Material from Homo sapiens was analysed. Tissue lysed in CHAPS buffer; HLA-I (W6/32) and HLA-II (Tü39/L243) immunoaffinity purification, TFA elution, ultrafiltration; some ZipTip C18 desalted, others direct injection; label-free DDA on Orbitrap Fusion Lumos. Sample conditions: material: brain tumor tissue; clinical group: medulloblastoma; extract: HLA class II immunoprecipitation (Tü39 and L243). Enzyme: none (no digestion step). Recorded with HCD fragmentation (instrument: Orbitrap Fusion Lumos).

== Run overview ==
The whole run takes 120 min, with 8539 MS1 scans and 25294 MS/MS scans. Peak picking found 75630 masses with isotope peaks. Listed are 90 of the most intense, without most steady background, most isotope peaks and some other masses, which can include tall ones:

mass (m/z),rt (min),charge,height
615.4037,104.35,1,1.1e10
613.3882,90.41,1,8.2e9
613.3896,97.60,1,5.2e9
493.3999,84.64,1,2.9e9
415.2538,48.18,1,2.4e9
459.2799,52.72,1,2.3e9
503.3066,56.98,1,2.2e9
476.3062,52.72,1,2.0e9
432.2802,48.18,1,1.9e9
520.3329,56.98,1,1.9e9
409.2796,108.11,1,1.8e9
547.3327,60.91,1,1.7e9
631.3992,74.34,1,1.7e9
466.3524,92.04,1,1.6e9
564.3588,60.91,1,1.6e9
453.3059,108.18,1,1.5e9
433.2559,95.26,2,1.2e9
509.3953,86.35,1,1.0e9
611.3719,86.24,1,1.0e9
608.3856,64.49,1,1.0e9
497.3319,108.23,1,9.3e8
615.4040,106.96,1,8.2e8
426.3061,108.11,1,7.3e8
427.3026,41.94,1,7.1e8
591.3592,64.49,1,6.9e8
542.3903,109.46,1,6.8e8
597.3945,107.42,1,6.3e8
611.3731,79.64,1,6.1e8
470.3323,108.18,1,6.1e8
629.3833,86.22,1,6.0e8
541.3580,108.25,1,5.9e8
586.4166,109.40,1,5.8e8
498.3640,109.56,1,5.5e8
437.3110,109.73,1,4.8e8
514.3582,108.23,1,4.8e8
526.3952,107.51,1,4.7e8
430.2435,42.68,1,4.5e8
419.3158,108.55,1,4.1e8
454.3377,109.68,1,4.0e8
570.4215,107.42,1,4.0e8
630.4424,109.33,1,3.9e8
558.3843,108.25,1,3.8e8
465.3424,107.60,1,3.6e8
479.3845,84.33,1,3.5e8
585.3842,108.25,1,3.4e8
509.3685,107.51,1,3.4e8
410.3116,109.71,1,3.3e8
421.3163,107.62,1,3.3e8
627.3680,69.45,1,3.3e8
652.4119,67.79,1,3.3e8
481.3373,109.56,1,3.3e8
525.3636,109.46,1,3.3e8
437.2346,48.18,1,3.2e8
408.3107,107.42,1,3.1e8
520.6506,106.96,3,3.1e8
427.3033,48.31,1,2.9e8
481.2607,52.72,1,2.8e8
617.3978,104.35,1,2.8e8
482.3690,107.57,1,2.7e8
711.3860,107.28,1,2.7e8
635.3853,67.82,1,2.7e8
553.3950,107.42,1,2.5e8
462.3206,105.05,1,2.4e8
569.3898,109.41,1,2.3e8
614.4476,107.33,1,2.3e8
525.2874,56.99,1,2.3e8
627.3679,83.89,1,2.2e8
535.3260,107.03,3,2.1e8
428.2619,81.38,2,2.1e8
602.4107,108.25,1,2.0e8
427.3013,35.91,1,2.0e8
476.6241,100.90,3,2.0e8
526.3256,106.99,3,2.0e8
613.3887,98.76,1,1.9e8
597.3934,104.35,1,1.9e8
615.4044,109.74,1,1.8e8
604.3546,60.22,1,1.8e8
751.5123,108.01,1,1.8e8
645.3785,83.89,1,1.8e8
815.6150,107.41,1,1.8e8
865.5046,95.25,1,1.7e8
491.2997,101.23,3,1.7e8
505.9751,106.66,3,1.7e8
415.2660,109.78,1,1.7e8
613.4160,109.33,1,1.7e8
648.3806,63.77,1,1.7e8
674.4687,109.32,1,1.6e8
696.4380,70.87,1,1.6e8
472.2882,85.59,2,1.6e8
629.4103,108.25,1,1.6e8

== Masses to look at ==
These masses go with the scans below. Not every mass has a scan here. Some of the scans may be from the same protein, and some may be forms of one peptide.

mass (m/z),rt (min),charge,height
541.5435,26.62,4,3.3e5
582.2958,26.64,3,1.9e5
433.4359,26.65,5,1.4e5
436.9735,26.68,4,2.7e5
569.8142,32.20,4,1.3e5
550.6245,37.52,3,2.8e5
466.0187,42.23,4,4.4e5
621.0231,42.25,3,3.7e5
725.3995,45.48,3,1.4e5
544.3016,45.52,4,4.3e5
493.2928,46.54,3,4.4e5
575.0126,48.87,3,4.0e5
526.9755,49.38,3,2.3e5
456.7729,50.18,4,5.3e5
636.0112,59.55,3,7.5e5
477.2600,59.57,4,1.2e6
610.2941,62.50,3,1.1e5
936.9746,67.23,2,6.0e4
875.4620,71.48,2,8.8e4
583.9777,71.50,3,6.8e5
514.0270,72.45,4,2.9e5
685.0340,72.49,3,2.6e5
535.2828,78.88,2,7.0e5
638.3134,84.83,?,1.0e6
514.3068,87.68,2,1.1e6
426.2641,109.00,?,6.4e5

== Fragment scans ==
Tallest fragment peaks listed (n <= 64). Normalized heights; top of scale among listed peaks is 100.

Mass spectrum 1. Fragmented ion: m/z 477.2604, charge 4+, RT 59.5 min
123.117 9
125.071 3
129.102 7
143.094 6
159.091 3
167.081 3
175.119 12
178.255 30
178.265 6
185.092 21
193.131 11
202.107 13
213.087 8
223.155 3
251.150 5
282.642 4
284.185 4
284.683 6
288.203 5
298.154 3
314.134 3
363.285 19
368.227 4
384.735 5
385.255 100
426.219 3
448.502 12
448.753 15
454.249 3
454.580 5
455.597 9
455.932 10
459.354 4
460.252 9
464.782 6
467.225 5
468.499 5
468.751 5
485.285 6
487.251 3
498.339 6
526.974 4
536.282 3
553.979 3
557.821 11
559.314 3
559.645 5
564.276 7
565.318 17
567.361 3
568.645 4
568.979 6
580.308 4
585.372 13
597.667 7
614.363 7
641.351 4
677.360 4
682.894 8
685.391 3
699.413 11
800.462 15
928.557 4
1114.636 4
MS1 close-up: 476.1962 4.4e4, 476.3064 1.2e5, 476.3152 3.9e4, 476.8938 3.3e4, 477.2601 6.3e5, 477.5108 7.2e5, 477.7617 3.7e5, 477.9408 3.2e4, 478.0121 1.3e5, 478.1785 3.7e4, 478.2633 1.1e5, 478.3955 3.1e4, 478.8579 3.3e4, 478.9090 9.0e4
Likeliest peptide: DPDTLHIWKTNSLPLR
Match confidence: confident
From: Plexin-D1 (PLXND1, Q9Y4D7)
Interpreted peaks: 175.119 y1 | 288.203 y2 | 385.255 y3 | 193.131 y3++ | 498.339 y4 | 585.372 y5 | 699.413 y6 | 800.462 y7 | 928.557 y8 | 464.782 y8++ | 1114.636 y9 | 557.821 y9++ | 614.363 y10++ | 682.894 y11++ | 455.597 y11+++ | 526.974 y13+++ | 565.318 y14+++ | 597.667 y15+++ | 448.502 y15++++ | 213.087 b2 | 368.227 y3-NH3 | 567.361 y5-H2O | 284.185 y5-H2O++ | 185.092 a2 | 223.155 internal LH-CO | 251.150 internal LH | 314.134 internal PDT | 467.225 internal DTLH | 564.276 internal PDTLH | 677.360 internal PDTLHI | 159.091 immonium W | 448.753 y15++++ M+1 | 455.932 y11+++ M+1

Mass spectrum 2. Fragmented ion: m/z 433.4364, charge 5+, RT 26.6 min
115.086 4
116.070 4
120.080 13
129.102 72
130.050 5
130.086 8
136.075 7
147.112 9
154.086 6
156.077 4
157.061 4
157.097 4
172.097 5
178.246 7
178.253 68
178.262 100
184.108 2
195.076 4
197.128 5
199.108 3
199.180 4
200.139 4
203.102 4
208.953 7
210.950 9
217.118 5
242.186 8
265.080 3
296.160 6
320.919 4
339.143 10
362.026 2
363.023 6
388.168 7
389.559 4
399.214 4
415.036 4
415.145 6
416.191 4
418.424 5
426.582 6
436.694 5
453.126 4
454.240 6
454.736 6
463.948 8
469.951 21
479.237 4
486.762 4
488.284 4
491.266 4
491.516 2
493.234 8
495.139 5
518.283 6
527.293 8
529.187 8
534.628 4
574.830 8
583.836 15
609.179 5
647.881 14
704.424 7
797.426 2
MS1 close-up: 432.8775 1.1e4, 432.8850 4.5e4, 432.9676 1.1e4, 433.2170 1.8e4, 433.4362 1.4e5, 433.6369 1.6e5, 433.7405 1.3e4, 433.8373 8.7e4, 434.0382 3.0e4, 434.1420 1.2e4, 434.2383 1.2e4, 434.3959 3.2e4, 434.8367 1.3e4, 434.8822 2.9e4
Likeliest peptide: NPSDDNILKIKQGAKEQHK
Match confidence: fairly confident
From: Plexin-D1 (PLXND1, Q9Y4D7)
Interpreted peaks: 147.112 y1 | 797.426 y7 | 399.214 y7++ | 527.293 y9++ | 583.836 y10++ | 389.559 y10+++ | 647.881 y11++ | 704.424 y12++ | 469.951 y12+++ | 529.187 b5 | 129.102 y1-H2O | 130.086 y1-NH3 | 454.240 y8-H2O++ | 454.736 y8-NH3++ | 518.283 y9-H2O++ | 574.830 y10-H2O++ | 195.076 b2-NH3 | 184.108 a2 | 415.145 internal PSDD

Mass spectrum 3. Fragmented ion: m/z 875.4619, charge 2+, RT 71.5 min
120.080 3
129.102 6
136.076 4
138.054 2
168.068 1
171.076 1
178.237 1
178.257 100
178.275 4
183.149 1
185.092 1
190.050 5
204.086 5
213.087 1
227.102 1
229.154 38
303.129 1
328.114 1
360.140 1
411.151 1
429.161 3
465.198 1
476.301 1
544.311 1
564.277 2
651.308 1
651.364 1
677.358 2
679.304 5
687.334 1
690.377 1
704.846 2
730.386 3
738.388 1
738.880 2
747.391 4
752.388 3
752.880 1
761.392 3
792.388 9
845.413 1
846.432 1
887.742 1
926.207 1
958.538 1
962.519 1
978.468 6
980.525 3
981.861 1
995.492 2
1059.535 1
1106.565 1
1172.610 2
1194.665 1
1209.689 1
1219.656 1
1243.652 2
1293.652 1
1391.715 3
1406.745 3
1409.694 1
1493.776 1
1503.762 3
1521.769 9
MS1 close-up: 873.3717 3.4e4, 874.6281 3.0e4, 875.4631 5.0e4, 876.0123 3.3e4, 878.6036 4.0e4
Compared with scan 1, this peptide measures about 156.10 Da lighter. Recurring here: that scan's b2. Shifted by that mass: scan 1's y3 to 229.154 (y2 here), y9 to 958.538 (y8 here).
Likeliest peptide: DPDTLHIWKTNSLPL
Match confidence: confident
From: Plexin-D1 (PLXND1, Q9Y4D7)
Interpreted peaks: 229.154 y2 | 958.538 y8 | 213.087 b2 | 328.114 b3 | 429.161 b4 | 679.304 b6 | 792.388 b7 | 978.468 b8 | 1106.565 b9 | 704.846 b12++ | 1521.769 b13 | 761.392 b13++ | 411.151 b4-H2O | 1503.762 b13-H2O | 752.388 b13-H2O++ | 752.880 b13-NH3++ | 185.092 a2 | 651.308 a6 | 1493.776 a13 | 303.129 internal TNS | 564.277 internal PDTLH | 677.358 internal PDTLHI

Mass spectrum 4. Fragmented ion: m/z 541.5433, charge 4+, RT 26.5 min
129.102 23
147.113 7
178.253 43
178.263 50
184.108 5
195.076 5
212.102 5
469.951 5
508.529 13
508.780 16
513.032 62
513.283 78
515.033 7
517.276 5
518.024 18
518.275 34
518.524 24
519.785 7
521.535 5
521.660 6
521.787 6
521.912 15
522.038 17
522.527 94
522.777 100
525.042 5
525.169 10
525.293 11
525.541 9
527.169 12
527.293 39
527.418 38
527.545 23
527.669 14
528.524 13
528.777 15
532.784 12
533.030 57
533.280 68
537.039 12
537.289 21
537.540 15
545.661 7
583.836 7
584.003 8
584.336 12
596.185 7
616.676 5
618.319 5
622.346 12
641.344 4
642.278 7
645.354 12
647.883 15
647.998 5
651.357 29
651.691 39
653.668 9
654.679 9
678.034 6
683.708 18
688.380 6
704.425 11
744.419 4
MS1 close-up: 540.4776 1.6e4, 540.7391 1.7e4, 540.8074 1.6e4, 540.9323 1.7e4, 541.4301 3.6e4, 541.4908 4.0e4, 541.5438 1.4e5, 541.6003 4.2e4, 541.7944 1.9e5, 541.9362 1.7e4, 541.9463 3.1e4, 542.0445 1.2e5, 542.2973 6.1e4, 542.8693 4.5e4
Same neutral mass as scan 2, at another charge and at about the same time. The peaks in common include that scan's y1, y9++, y10++, y11++, y12++ and y12+++.
Likeliest peptide: NPSDDNILKIKQGAKEQHK
Match confidence: confident
From: Plexin-D1 (PLXND1, Q9Y4D7)
Interpreted peaks: 147.113 y1 | 527.293 y9++ | 583.836 y10++ | 647.883 y11++ | 704.425 y12++ | 469.951 y12+++ | 545.661 y14+++ | 584.003 y15+++ | 622.346 y16+++ | 651.357 y17+++ | 683.708 y18+++ | 513.032 y18++++ | 212.102 b2 | 129.102 y1-H2O | 195.076 b2-NH3 | 184.108 a2 | 537.039 prec-H2O++++ | 537.289 prec-NH3++++ | 513.283 y18++++ M+1 | 537.540 prec-NH3++++ M+1 | 584.336 y15+++ M+1 | 651.691 y17+++ M+1

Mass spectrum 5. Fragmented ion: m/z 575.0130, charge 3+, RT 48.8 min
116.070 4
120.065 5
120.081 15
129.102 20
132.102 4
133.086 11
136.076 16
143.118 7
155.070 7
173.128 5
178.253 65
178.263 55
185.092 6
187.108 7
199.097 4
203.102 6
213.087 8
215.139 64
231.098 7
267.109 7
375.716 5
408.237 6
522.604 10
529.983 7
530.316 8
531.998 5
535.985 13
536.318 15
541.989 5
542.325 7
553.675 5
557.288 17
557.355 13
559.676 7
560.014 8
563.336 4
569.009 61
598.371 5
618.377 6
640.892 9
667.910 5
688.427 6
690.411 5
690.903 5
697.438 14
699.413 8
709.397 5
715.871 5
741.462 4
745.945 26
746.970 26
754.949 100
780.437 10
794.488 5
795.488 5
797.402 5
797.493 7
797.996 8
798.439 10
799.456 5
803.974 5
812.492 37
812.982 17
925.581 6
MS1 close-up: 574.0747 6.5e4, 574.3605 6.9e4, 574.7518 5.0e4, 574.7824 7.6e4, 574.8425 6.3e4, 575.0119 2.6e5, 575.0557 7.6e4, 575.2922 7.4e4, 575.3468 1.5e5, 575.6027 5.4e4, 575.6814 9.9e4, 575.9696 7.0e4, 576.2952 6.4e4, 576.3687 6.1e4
Likeliest peptide: ETVLRQAIAERIKPV
Match confidence: confident
From: Elongation factor 2 (EEF2, P13639)
Interpreted peaks: 215.139 y2 | 741.462 y6 | 812.492 y7 | 925.581 y8 | 640.892 y11++ | 697.438 y12++ | 746.970 y13++ | 797.493 y14++ | 531.998 y14+++ | 231.098 b2 | 798.439 b7 | 690.903 b12++ | 754.949 b13++ | 794.488 y7-H2O | 688.427 y12-H2O++ | 213.087 b2-H2O | 709.397 b6-H2O | 780.437 b7-H2O | 745.945 b13-H2O++ | 203.102 a2 | 569.009 prec-H2O+++ | 795.488 y7-H2O M+1 | 797.996 y14++ M+1

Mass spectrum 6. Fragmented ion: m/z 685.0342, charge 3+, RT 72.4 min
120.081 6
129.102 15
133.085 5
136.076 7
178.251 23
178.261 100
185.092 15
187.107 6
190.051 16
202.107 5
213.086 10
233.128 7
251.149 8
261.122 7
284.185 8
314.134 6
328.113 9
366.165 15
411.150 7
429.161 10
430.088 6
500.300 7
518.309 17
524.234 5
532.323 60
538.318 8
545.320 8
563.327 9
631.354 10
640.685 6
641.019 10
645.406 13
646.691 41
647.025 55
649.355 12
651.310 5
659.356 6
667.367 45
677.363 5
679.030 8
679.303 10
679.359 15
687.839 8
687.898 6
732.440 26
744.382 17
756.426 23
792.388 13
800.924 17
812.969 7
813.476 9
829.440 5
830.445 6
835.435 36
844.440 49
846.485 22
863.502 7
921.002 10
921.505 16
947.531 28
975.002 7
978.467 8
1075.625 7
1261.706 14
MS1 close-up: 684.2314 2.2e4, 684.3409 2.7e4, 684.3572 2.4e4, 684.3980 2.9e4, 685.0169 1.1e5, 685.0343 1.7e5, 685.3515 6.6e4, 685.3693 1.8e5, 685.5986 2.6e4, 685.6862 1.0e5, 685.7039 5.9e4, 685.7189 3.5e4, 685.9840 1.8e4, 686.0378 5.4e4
Against scan 1, the neutral mass is about 147.07 Da heavier. The peaks in common include scan 1's b2. Shifted by that mass: that scan's y3 to 532.323 (y4 here), y4 to 645.406 (y5 here), y5 to 732.440 (y6 here), y6 to 846.485 (y7 here), y7 to 947.531 (y8 here).
Likeliest peptide: DPDTLHIWKTNSLPLRF
Match confidence: confident
From: Plexin-D1 (PLXND1, Q9Y4D7)
Interpreted peaks: 532.323 y4 | 645.406 y5 | 732.440 y6 | 846.485 y7 | 947.531 y8 | 1075.625 y9 | 538.318 y9++ | 1261.706 y10 | 631.354 y10++ | 687.898 y11++ | 756.426 y12++ | 812.969 y13++ | 921.002 y15++ | 646.691 y16+++ | 213.086 b2 | 328.113 b3 | 429.161 b4 | 679.303 b6 | 792.388 b7 | 978.467 b8 | 411.150 b4-H2O | 524.234 b5-H2O | 185.092 a2 | 651.310 a6 | 679.030 prec-H2O+++ | 679.359 prec-NH3+++ | 314.134 internal PDT | 677.363 internal PDTLHI | 120.081 immonium F | 647.025 y16+++ M+1 | 813.476 y13++ M+1 | 921.505 y15++ M+1

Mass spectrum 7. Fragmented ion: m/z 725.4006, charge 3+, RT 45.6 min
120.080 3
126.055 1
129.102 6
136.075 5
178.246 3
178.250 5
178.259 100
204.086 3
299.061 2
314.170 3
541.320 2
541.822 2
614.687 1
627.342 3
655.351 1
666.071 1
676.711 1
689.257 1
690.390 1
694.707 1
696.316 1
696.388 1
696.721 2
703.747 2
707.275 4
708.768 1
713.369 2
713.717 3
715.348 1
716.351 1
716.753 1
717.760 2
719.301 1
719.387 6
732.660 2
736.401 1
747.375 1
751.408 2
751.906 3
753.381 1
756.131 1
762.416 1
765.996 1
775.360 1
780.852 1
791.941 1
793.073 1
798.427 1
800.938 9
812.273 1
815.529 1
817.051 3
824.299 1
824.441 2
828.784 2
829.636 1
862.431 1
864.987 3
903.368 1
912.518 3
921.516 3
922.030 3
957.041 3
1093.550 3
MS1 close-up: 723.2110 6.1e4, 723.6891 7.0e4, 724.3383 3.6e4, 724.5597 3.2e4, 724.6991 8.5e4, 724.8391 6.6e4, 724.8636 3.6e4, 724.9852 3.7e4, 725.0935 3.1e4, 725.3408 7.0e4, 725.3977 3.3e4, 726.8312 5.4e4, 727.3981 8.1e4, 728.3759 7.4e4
Likeliest peptide: SPEEKRKIIGDTFVKIANE
Match confidence: fairly confident
From: GMP synthase [glutamine-hydrolyzing] (GMPS, P49915)
Interpreted peaks: 921.516 y8 | 1093.550 y10 | 696.388 y18+++ | 541.320 b9++ | 627.342 b11++ | 751.408 b13++ | 800.938 b14++ | 864.987 b15++ | 957.041 b17++ | 922.030 y16-H2O++ | 791.941 b14-H2O++ | 912.518 b16-H2O++ | 719.387 prec-H2O+++ | 120.080 immonium F | 541.822 b9++ M+1 | 696.721 y18+++ M+1 | 751.906 b13++ M+1

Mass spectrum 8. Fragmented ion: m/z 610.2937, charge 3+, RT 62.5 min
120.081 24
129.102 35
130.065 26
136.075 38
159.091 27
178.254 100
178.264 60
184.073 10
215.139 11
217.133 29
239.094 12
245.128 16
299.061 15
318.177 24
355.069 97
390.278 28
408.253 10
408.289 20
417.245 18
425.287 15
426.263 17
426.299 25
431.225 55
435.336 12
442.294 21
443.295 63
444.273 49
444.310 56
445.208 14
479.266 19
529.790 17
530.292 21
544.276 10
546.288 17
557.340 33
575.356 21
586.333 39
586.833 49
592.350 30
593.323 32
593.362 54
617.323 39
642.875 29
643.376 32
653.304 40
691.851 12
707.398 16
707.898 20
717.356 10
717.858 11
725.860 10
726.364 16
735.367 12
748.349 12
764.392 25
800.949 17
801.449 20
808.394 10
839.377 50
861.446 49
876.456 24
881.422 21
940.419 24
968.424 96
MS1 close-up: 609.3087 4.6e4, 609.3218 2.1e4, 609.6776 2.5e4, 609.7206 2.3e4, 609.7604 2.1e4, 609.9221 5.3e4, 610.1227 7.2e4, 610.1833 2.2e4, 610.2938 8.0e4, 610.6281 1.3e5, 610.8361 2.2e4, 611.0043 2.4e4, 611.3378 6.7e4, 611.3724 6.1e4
Likeliest peptide: GRFYEWEPFAEVKGN
Match confidence: confident
From: Thrombospondin type-1 domain-containing protein 4 (THSD4, Q6ZMP0)
Interpreted peaks: 318.177 y3 | 417.245 y4 | 546.288 y5 | 617.323 y6 | 764.392 y7 | 861.446 y8 | 431.225 y8++ | 653.304 b5 | 839.377 b6 | 968.424 b7 | 445.208 internal EPFA | 544.276 internal PFAEV | 120.081 immonium F | 136.075 immonium Y | 159.091 immonium W

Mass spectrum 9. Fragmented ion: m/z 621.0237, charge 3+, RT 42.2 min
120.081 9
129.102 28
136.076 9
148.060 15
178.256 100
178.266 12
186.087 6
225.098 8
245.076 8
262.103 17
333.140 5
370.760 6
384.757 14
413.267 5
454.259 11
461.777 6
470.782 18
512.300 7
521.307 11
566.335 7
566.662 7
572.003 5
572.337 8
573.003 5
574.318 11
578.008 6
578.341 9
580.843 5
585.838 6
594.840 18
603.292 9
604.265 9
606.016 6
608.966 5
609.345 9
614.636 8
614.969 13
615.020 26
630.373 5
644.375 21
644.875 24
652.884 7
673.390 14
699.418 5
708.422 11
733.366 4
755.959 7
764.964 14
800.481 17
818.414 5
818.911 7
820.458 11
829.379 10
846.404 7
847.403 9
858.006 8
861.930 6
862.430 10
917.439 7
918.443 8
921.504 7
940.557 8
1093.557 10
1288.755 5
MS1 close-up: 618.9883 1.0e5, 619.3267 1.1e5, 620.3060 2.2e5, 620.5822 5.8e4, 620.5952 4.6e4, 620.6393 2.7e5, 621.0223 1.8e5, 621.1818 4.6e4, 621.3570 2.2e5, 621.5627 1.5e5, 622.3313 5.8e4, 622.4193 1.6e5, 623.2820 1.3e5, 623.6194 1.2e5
Against scan 7, the neutral mass is about 313.13 Da lighter. The peaks in common include scan 7's y8 and y10. Moved by the same mass, divided by the ion's charge: scan 7's b9++ to 384.757 (b6++ here), b11++ to 470.782 (b8++ here), b13++ to 594.840 (b10++ here), b14++ to 644.375 (b11++ here), b15++ to 708.422 (b12++ here).
Likeliest peptide: EKRKIIGDTFVKIANE
Match confidence: confident
From: GMP synthase [glutamine-hydrolyzing] (GMPS, P49915)
Interpreted peaks: 148.060 y1 | 262.103 y2 | 333.140 y3 | 574.318 y5 | 673.390 y6 | 820.458 y7 | 921.504 y8 | 1093.557 y10 | 578.008 y15+++ | 384.757 b6++ | 413.267 b7++ | 940.557 b8 | 470.782 b8++ | 521.307 b9++ | 594.840 b10++ | 644.375 b11++ | 708.422 b12++ | 764.964 b13++ | 800.481 b14++ | 245.076 y2-NH3 | 461.777 b8-H2O++ | 512.300 b9-H2O++ | 585.838 b10-H2O++ | 699.418 b12-H2O++ | 755.959 b13-H2O++ | 615.020 prec-H2O+++ | 186.087 internal AN | 120.081 immonium F | 578.341 y15+++ M+1 | 644.875 b11++ M+1
Looks chimeric with: HSTIFENLANKADRDQ, 3+, precursor 620.31. Ions: 225.098 b2 | 604.265 y5 | 829.379 b7 | 846.404 y7 | 917.439 y8

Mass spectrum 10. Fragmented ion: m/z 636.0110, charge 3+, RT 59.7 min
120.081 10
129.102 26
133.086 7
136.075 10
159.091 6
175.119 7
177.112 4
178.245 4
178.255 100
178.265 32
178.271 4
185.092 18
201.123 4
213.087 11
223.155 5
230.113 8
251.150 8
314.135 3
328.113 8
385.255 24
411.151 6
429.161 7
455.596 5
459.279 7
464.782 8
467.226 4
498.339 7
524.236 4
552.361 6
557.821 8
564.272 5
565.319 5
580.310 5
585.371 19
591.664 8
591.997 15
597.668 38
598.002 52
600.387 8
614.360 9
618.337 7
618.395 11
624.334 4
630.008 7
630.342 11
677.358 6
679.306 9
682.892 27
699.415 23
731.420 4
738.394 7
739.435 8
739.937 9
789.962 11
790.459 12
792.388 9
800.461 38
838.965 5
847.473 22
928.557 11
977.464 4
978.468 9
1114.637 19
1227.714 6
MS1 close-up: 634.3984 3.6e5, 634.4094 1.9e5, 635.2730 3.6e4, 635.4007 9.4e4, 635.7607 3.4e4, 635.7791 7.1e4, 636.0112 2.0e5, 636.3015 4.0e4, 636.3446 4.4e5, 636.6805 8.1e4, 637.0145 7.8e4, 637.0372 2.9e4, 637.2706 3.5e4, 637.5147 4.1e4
Same neutral mass as scan 1, in a different charge state and at about the same time. Recurring here: scan 1's y8, y8++, y9, y9++, y10++, y11++, y14+++ and y15+++.
Likeliest peptide: DPDTLHIWKTNSLPLR
Match confidence: confident
From: Plexin-D1 (PLXND1, Q9Y4D7)
Interpreted peaks: 175.119 y1 | 385.255 y3 | 498.339 y4 | 585.371 y5 | 699.415 y6 | 800.461 y7 | 928.557 y8 | 464.782 y8++ | 1114.637 y9 | 557.821 y9++ | 1227.714 y10 | 614.360 y10++ | 682.892 y11++ | 739.435 y12++ | 789.962 y13++ | 847.473 y14++ | 565.319 y14+++ | 597.668 y15+++ | 213.087 b2 | 328.113 b3 | 429.161 b4 | 679.306 b6 | 792.388 b7 | 978.468 b8 | 838.965 y14-NH3++ | 411.151 b4-H2O | 524.236 b5-H2O | 185.092 a2 | 630.008 prec-H2O+++ | 201.123 internal SL | 223.155 internal LH-CO | 251.150 internal LH | 314.135 internal PDT | 467.226 internal DTLH | 677.358 internal PDTLHI | 159.091 immonium W | 598.002 y15+++ M+1 | 630.342 prec-H2O+++ M+1 | 739.937 y12++ M+1 | 790.459 y13++ M+1

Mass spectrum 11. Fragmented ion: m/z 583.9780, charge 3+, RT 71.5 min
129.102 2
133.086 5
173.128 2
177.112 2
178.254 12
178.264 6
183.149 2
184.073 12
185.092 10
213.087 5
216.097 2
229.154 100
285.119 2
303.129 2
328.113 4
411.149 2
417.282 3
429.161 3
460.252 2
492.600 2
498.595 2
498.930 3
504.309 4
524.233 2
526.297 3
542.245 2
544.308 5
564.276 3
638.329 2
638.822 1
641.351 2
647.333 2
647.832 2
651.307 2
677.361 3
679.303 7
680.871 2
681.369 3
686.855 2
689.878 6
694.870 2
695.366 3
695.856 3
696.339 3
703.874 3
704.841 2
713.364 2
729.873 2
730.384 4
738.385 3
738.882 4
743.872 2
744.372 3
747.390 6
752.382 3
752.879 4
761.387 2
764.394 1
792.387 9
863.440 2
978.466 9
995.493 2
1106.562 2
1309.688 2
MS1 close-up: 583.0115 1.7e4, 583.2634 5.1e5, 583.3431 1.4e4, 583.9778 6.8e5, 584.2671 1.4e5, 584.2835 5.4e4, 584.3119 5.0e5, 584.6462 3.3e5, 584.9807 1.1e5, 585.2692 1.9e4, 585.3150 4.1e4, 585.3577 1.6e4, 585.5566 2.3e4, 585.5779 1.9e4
The same neutral mass as scan 3, in a different charge state and at about the same time. Shared peaks include scan 3's b4, b6, b7, b8, b9, b12++, b13++ and y2.
Likeliest peptide: DPDTLHIWKTNSLPL
Match confidence: confident
From: Plexin-D1 (PLXND1, Q9Y4D7)
Interpreted peaks: 229.154 y2 | 213.087 b2 | 328.113 b3 | 429.161 b4 | 542.245 b5 | 679.303 b6 | 792.387 b7 | 978.466 b8 | 1106.562 b9 | 704.841 b12++ | 761.387 b13++ | 411.149 b4-H2O | 524.233 b5-H2O | 752.382 b13-H2O++ | 752.879 b13-NH3++ | 185.092 a2 | 651.307 a6 | 764.394 a7 | 216.097 internal TN | 285.119 internal TNS-H2O | 303.129 internal TNS | 564.276 internal PDTLH | 677.361 internal PDTLHI

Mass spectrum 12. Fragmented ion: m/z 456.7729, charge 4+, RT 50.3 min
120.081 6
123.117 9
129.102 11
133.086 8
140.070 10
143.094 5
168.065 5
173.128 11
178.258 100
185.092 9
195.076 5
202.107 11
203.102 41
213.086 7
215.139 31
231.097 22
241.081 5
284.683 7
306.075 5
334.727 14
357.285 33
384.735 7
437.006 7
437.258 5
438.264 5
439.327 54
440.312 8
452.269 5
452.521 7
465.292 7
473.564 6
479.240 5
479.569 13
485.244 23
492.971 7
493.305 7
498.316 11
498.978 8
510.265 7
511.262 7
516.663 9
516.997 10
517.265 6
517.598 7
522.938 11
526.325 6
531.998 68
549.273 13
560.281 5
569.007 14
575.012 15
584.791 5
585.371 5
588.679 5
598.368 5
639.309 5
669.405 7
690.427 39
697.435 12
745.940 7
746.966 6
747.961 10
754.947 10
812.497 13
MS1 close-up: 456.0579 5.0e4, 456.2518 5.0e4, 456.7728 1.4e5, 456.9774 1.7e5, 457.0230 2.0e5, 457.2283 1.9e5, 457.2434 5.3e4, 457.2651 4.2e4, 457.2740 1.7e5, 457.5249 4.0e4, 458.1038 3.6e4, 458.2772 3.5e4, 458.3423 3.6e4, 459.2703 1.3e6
Relative to scan 5, the neutral mass is about 101.05 Da heavier. Recurring here: scan 5's y2, y7, y12++, y13++ and y14+++.
Likeliest peptide: TETVLRQAIAERIKPV
Match confidence: fairly confident
From: Elongation factor 2 (EEF2, P13639)
Interpreted peaks: 215.139 y2 | 812.497 y7 | 697.435 y12++ | 465.292 y12+++ | 746.966 y13++ | 498.316 y13+++ | 531.998 y14+++ | 575.012 y15+++ | 231.097 b2 | 213.086 b2-H2O | 203.102 a2 | 452.269 prec-H2O++++ | 452.521 prec-NH3++++

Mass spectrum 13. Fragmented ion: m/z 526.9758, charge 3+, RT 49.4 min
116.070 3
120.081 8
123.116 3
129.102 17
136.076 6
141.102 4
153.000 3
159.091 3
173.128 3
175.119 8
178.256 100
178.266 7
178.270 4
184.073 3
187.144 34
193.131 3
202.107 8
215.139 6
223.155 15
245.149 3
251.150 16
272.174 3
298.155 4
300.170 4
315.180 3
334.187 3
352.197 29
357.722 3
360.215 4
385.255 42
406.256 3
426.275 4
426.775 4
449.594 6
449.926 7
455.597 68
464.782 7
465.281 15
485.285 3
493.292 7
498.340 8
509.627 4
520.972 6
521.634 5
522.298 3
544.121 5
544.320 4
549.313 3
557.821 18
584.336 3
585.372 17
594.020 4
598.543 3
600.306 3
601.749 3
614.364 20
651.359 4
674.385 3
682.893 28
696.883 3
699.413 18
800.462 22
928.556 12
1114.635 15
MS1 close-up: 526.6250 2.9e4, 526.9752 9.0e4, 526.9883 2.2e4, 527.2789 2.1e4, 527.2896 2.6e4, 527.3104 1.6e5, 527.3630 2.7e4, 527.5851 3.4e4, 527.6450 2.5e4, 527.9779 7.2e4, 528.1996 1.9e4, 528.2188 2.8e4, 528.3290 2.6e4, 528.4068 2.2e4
Relative to scan 10, the neutral mass is about 327.11 Da lighter. Shared peaks include scan 10's y6, y7, y8, y8++, y9, y9++, y10++ and y11++. Moved by the same mass: that scan's b6 to 352.197 (b3 here), b7 to 465.281 (b4 here), b8 to 651.359 (b5 here).
Likeliest peptide: TLHIWKTNSLPLR
Match confidence: leaning
Next best: TIHIWKTNSLPLR - doubtful
Mass alone cannot separate the I and L versions.
From: Plexin-D1 (PLXND1, Q9Y4D7) (or a close relative)
Interpreted peaks for the leading candidate: 175.119 y1 | 385.255 y3 | 193.131 y3++ | 498.340 y4 | 585.372 y5 | 699.413 y6 | 800.462 y7 | 928.556 y8 | 464.782 y8++ | 1114.635 y9 | 557.821 y9++ | 614.364 y10++ | 682.893 y11++ | 455.597 y11+++ | 493.292 y12+++ | 215.139 b2 | 352.197 b3 | 465.281 b4 | 651.359 b5 | 549.313 y9-NH3++ | 674.385 y11-NH3++ | 334.187 b3-H2O | 187.144 a2 | 520.972 prec-H2O+++ | 223.155 internal LH-CO | 251.150 internal LH | 272.174 internal IW-CO | 300.170 internal IW | 315.180 internal WK | 159.091 immonium W

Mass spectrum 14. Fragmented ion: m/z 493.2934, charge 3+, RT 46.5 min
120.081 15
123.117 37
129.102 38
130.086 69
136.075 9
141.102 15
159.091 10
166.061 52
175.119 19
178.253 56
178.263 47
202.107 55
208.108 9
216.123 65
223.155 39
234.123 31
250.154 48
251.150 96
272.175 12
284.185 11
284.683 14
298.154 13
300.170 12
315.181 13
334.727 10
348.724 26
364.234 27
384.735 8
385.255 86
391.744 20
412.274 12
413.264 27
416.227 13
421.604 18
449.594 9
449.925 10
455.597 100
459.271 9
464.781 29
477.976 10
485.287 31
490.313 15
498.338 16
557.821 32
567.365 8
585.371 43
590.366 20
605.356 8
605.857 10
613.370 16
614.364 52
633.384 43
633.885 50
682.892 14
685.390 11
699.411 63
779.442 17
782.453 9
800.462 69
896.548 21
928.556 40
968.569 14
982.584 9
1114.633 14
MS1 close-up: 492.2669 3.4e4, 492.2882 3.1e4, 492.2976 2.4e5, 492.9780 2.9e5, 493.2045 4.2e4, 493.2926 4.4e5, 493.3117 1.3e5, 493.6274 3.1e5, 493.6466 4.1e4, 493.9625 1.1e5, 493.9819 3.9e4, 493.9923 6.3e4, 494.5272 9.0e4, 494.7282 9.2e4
Relative to scan 10, the neutral mass is about 428.15 Da lighter. The peaks in common include that scan's y6, y7, y8, y8++, y9, y9++, y10++ and y11++. Shifted by that mass: that scan's b6 to 251.150 (b2 here), b7 to 364.234 (b3 here).
Likeliest peptide: LHIWKTNSLPLR
Match confidence: leaning
Next best: IHIWKTNSLPLR - doubtful
Mass alone cannot separate the I and L versions.
From: Plexin-D1 (PLXND1, Q9Y4D7) (or a close relative)
Interpreted peaks for the leading candidate: 175.119 y1 | 385.255 y3 | 498.338 y4 | 585.371 y5 | 699.411 y6 | 800.462 y7 | 928.556 y8 | 464.781 y8++ | 1114.633 y9 | 557.821 y9++ | 614.364 y10++ | 682.892 y11++ | 455.597 y11+++ | 251.150 b2 | 364.234 b3 | 567.365 y5-H2O | 284.185 y5-H2O++ | 782.453 y7-H2O | 605.356 y10-H2O++ | 223.155 a2 | 416.227 internal WKT | 159.091 immonium W | 605.857 y10-H2O++ M+1

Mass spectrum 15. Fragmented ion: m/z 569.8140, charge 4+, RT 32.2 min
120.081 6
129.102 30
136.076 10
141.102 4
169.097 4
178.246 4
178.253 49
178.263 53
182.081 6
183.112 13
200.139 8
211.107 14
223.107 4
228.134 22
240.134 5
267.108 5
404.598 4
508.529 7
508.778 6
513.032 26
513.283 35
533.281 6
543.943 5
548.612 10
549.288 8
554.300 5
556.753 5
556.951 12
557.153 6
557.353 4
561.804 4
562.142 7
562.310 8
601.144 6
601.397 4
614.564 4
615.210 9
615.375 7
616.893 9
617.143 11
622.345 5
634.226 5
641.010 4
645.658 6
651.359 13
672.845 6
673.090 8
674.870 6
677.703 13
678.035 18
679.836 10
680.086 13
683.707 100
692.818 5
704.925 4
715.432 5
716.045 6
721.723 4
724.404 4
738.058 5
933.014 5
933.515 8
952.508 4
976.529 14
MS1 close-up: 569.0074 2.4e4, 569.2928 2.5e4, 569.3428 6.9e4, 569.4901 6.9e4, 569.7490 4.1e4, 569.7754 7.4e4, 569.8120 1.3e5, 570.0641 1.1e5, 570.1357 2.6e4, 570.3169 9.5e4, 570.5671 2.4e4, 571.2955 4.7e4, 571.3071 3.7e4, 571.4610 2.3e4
Relative to scan 4, this peptide measures about 113.08 Da heavier. Recurring here: that scan's y17+++, y18+++ and y18++++.
Likeliest peptide: LNPSDDNILKIKQGAKEQHK
Match confidence: tentative
From: Plexin-D1 (PLXND1, Q9Y4D7), if the peptide is right
Interpreted peaks: 976.529 y17++ | 651.359 y17+++ | 683.707 y18+++ | 513.032 y18++++ | 721.723 y19+++ | 228.134 b2 | 933.014 b17++ | 622.345 b17+++ | 129.102 y1-H2O | 211.107 b2-NH3 | 200.139 a2 | 513.283 y18++++ M+1 | 933.515 b17++ M+1

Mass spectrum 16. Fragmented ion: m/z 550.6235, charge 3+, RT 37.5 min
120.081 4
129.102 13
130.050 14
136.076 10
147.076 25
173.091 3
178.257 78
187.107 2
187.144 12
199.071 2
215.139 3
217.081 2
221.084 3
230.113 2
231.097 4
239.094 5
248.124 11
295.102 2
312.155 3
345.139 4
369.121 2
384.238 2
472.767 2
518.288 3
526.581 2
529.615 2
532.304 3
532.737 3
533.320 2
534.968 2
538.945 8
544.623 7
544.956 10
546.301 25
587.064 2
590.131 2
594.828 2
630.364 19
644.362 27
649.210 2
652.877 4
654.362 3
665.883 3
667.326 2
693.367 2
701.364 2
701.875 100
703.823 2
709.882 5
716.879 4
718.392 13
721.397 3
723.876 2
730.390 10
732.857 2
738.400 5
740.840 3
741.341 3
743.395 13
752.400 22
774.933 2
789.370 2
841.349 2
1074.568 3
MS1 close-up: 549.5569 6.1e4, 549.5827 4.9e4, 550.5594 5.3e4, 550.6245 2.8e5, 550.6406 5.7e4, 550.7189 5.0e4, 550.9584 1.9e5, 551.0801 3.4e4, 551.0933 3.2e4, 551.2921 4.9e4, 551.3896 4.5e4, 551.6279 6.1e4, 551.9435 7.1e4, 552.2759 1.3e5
Likeliest peptide: VTSLRRSGSFPVDTQ
Match confidence: fairly confident
From: Perforin-1 (PRF1, P14222)
Interpreted peaks: 147.076 y1 | 248.124 y2 | 472.767 b9++ | 546.301 b10++ | 594.828 b11++ | 644.362 b12++ | 701.875 b13++ | 752.400 b14++ | 130.050 y1-NH3 | 230.113 y2-H2O | 231.097 y2-NH3 | 345.139 y3-H2O | 1074.568 b10-NH3 | 693.367 b13-NH3++ | 743.395 b14-H2O++ | 544.623 prec-H2O+++ | 199.071 internal DT-H2O | 217.081 internal DT | 312.155 internal PVD | 120.081 immonium F | 544.956 prec-H2O+++ M+1

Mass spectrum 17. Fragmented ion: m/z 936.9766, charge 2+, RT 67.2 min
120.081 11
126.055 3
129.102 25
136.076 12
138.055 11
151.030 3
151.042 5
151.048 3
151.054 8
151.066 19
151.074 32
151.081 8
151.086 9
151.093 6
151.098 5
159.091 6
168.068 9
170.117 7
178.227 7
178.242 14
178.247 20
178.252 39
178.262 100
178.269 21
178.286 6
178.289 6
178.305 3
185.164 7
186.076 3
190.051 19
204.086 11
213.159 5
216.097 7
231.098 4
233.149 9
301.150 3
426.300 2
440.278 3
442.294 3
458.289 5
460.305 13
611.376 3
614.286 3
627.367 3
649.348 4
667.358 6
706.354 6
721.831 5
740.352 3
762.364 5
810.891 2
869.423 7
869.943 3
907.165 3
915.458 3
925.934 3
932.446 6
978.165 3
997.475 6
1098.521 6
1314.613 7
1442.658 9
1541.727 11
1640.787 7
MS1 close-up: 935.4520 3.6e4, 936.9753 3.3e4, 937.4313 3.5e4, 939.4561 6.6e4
Likeliest peptide: IKYDWYQTESQVVIT
Match confidence: confident
From: Protein SGT1 homolog (SUGT1, Q9Y2Z0)
Interpreted peaks: 233.149 y2 | 706.354 b5 | 869.423 b6 | 997.475 b7 | 1098.521 b8 | 614.286 b9++ | 1314.613 b10 | 1442.658 b11 | 721.831 b11++ | 1541.727 b12 | 1640.787 b13 | 762.364 b12-H2O++ | 136.076 immonium Y | 159.091 immonium W

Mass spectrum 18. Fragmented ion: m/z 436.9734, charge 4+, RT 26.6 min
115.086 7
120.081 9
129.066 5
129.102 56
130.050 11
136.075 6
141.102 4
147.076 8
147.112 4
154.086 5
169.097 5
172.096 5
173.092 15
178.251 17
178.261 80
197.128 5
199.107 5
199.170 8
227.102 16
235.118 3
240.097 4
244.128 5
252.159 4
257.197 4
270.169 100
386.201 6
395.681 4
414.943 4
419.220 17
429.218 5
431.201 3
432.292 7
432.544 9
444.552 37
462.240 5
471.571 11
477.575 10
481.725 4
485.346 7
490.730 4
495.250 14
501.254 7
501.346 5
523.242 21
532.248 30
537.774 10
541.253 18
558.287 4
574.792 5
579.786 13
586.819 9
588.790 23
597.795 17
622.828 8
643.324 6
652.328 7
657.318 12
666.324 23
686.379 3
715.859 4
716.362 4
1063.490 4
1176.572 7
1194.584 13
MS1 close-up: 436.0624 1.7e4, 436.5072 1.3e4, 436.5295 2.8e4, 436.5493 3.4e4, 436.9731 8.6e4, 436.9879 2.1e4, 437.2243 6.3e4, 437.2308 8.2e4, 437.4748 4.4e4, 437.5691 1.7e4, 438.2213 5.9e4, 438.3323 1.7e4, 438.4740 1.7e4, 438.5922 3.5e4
Likeliest peptide: EQGHRAEATTLHVAPQ
Match confidence: fairly confident
From: Complement component C8 gamma chain (C8G, P07360)
Interpreted peaks: 147.076 y1 | 244.128 y2 | 490.730 b9++ | 541.253 b10++ | 1194.584 b11 | 597.795 b11++ | 666.324 b12++ | 444.552 b12+++ | 715.859 b13++ | 477.575 b13+++ | 501.254 b14+++ | 129.066 y1-H2O | 130.050 y1-NH3 | 227.102 y2-NH3 | 240.097 b2-H2O | 395.681 b7-H2O++ | 431.201 b8-H2O++ | 481.725 b9-H2O++ | 1063.490 b10-H2O | 532.248 b10-H2O++ | 1176.572 b11-H2O | 588.790 b11-H2O++ | 657.318 b12-H2O++ | 716.362 b13++ M+1

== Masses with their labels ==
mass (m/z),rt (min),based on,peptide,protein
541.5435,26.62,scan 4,NPSDDNILKIKQGAKEQHK,PLXND1
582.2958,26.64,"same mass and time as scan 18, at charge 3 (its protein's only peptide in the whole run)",EQGHRAEATTLHVAPQ,C8G (rests on one peptide)
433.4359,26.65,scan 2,NPSDDNILKIKQGAKEQHK,PLXND1
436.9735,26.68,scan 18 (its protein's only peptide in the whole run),EQGHRAEATTLHVAPQ,C8G (rests on one peptide)
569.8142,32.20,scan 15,LNPSDDNILKIKQGAKEQHK (uncertain),"PLXND1, if the peptide is right"
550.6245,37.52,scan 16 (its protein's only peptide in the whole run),VTSLRRSGSFPVDTQ,PRF1 (rests on one peptide)
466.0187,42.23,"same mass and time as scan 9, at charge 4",EKRKIIGDTFVKIANE,GMPS
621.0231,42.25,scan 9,EKRKIIGDTFVKIANE,GMPS
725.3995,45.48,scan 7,SPEEKRKIIGDTFVKIANE,GMPS
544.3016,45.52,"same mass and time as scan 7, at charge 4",SPEEKRKIIGDTFVKIANE,GMPS
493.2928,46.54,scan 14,LHIWKTNSLPLR (I or L uncertain),PLXND1 (or a close relative)
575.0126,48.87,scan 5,ETVLRQAIAERIKPV,EEF2
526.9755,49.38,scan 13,TLHIWKTNSLPLR (I or L uncertain),PLXND1 (or a close relative)
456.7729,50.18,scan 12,TETVLRQAIAERIKPV,EEF2
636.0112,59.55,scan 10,DPDTLHIWKTNSLPLR,PLXND1
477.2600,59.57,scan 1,DPDTLHIWKTNSLPLR,PLXND1
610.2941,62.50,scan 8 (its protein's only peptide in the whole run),GRFYEWEPFAEVKGN,THSD4 (rests on one peptide)
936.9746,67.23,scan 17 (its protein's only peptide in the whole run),IKYDWYQTESQVVIT,SUGT1 (rests on one peptide)
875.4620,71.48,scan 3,DPDTLHIWKTNSLPL,PLXND1
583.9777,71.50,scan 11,DPDTLHIWKTNSLPL,PLXND1
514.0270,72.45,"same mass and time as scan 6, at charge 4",DPDTLHIWKTNSLPLRF,PLXND1
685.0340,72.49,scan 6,DPDTLHIWKTNSLPLRF,PLXND1
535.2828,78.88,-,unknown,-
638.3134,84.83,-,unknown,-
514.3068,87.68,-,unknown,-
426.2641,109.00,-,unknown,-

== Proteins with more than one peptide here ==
- Scans 1, 2, 3, 4, 6, 10, 11, 13 and 14: 6 peptides of Plexin-D1 (PLXND1, Q9Y4D7). These scans cover residues 258-276 and 1755-1771 of its 1925 residues. 2 of the peptides could also come from a close relative. Scan 15 may belong here too.
- Scans 5 and 12: 2 peptides of Elongation factor 2 (EEF2, P13639). These scans cover residues 139-154 of its 858 residues.
- Scans 7 and 9: 2 peptides of GMP synthase [glutamine-hydrolyzing] (GMPS, P49915). These scans cover residues 332-350 of its 693 residues.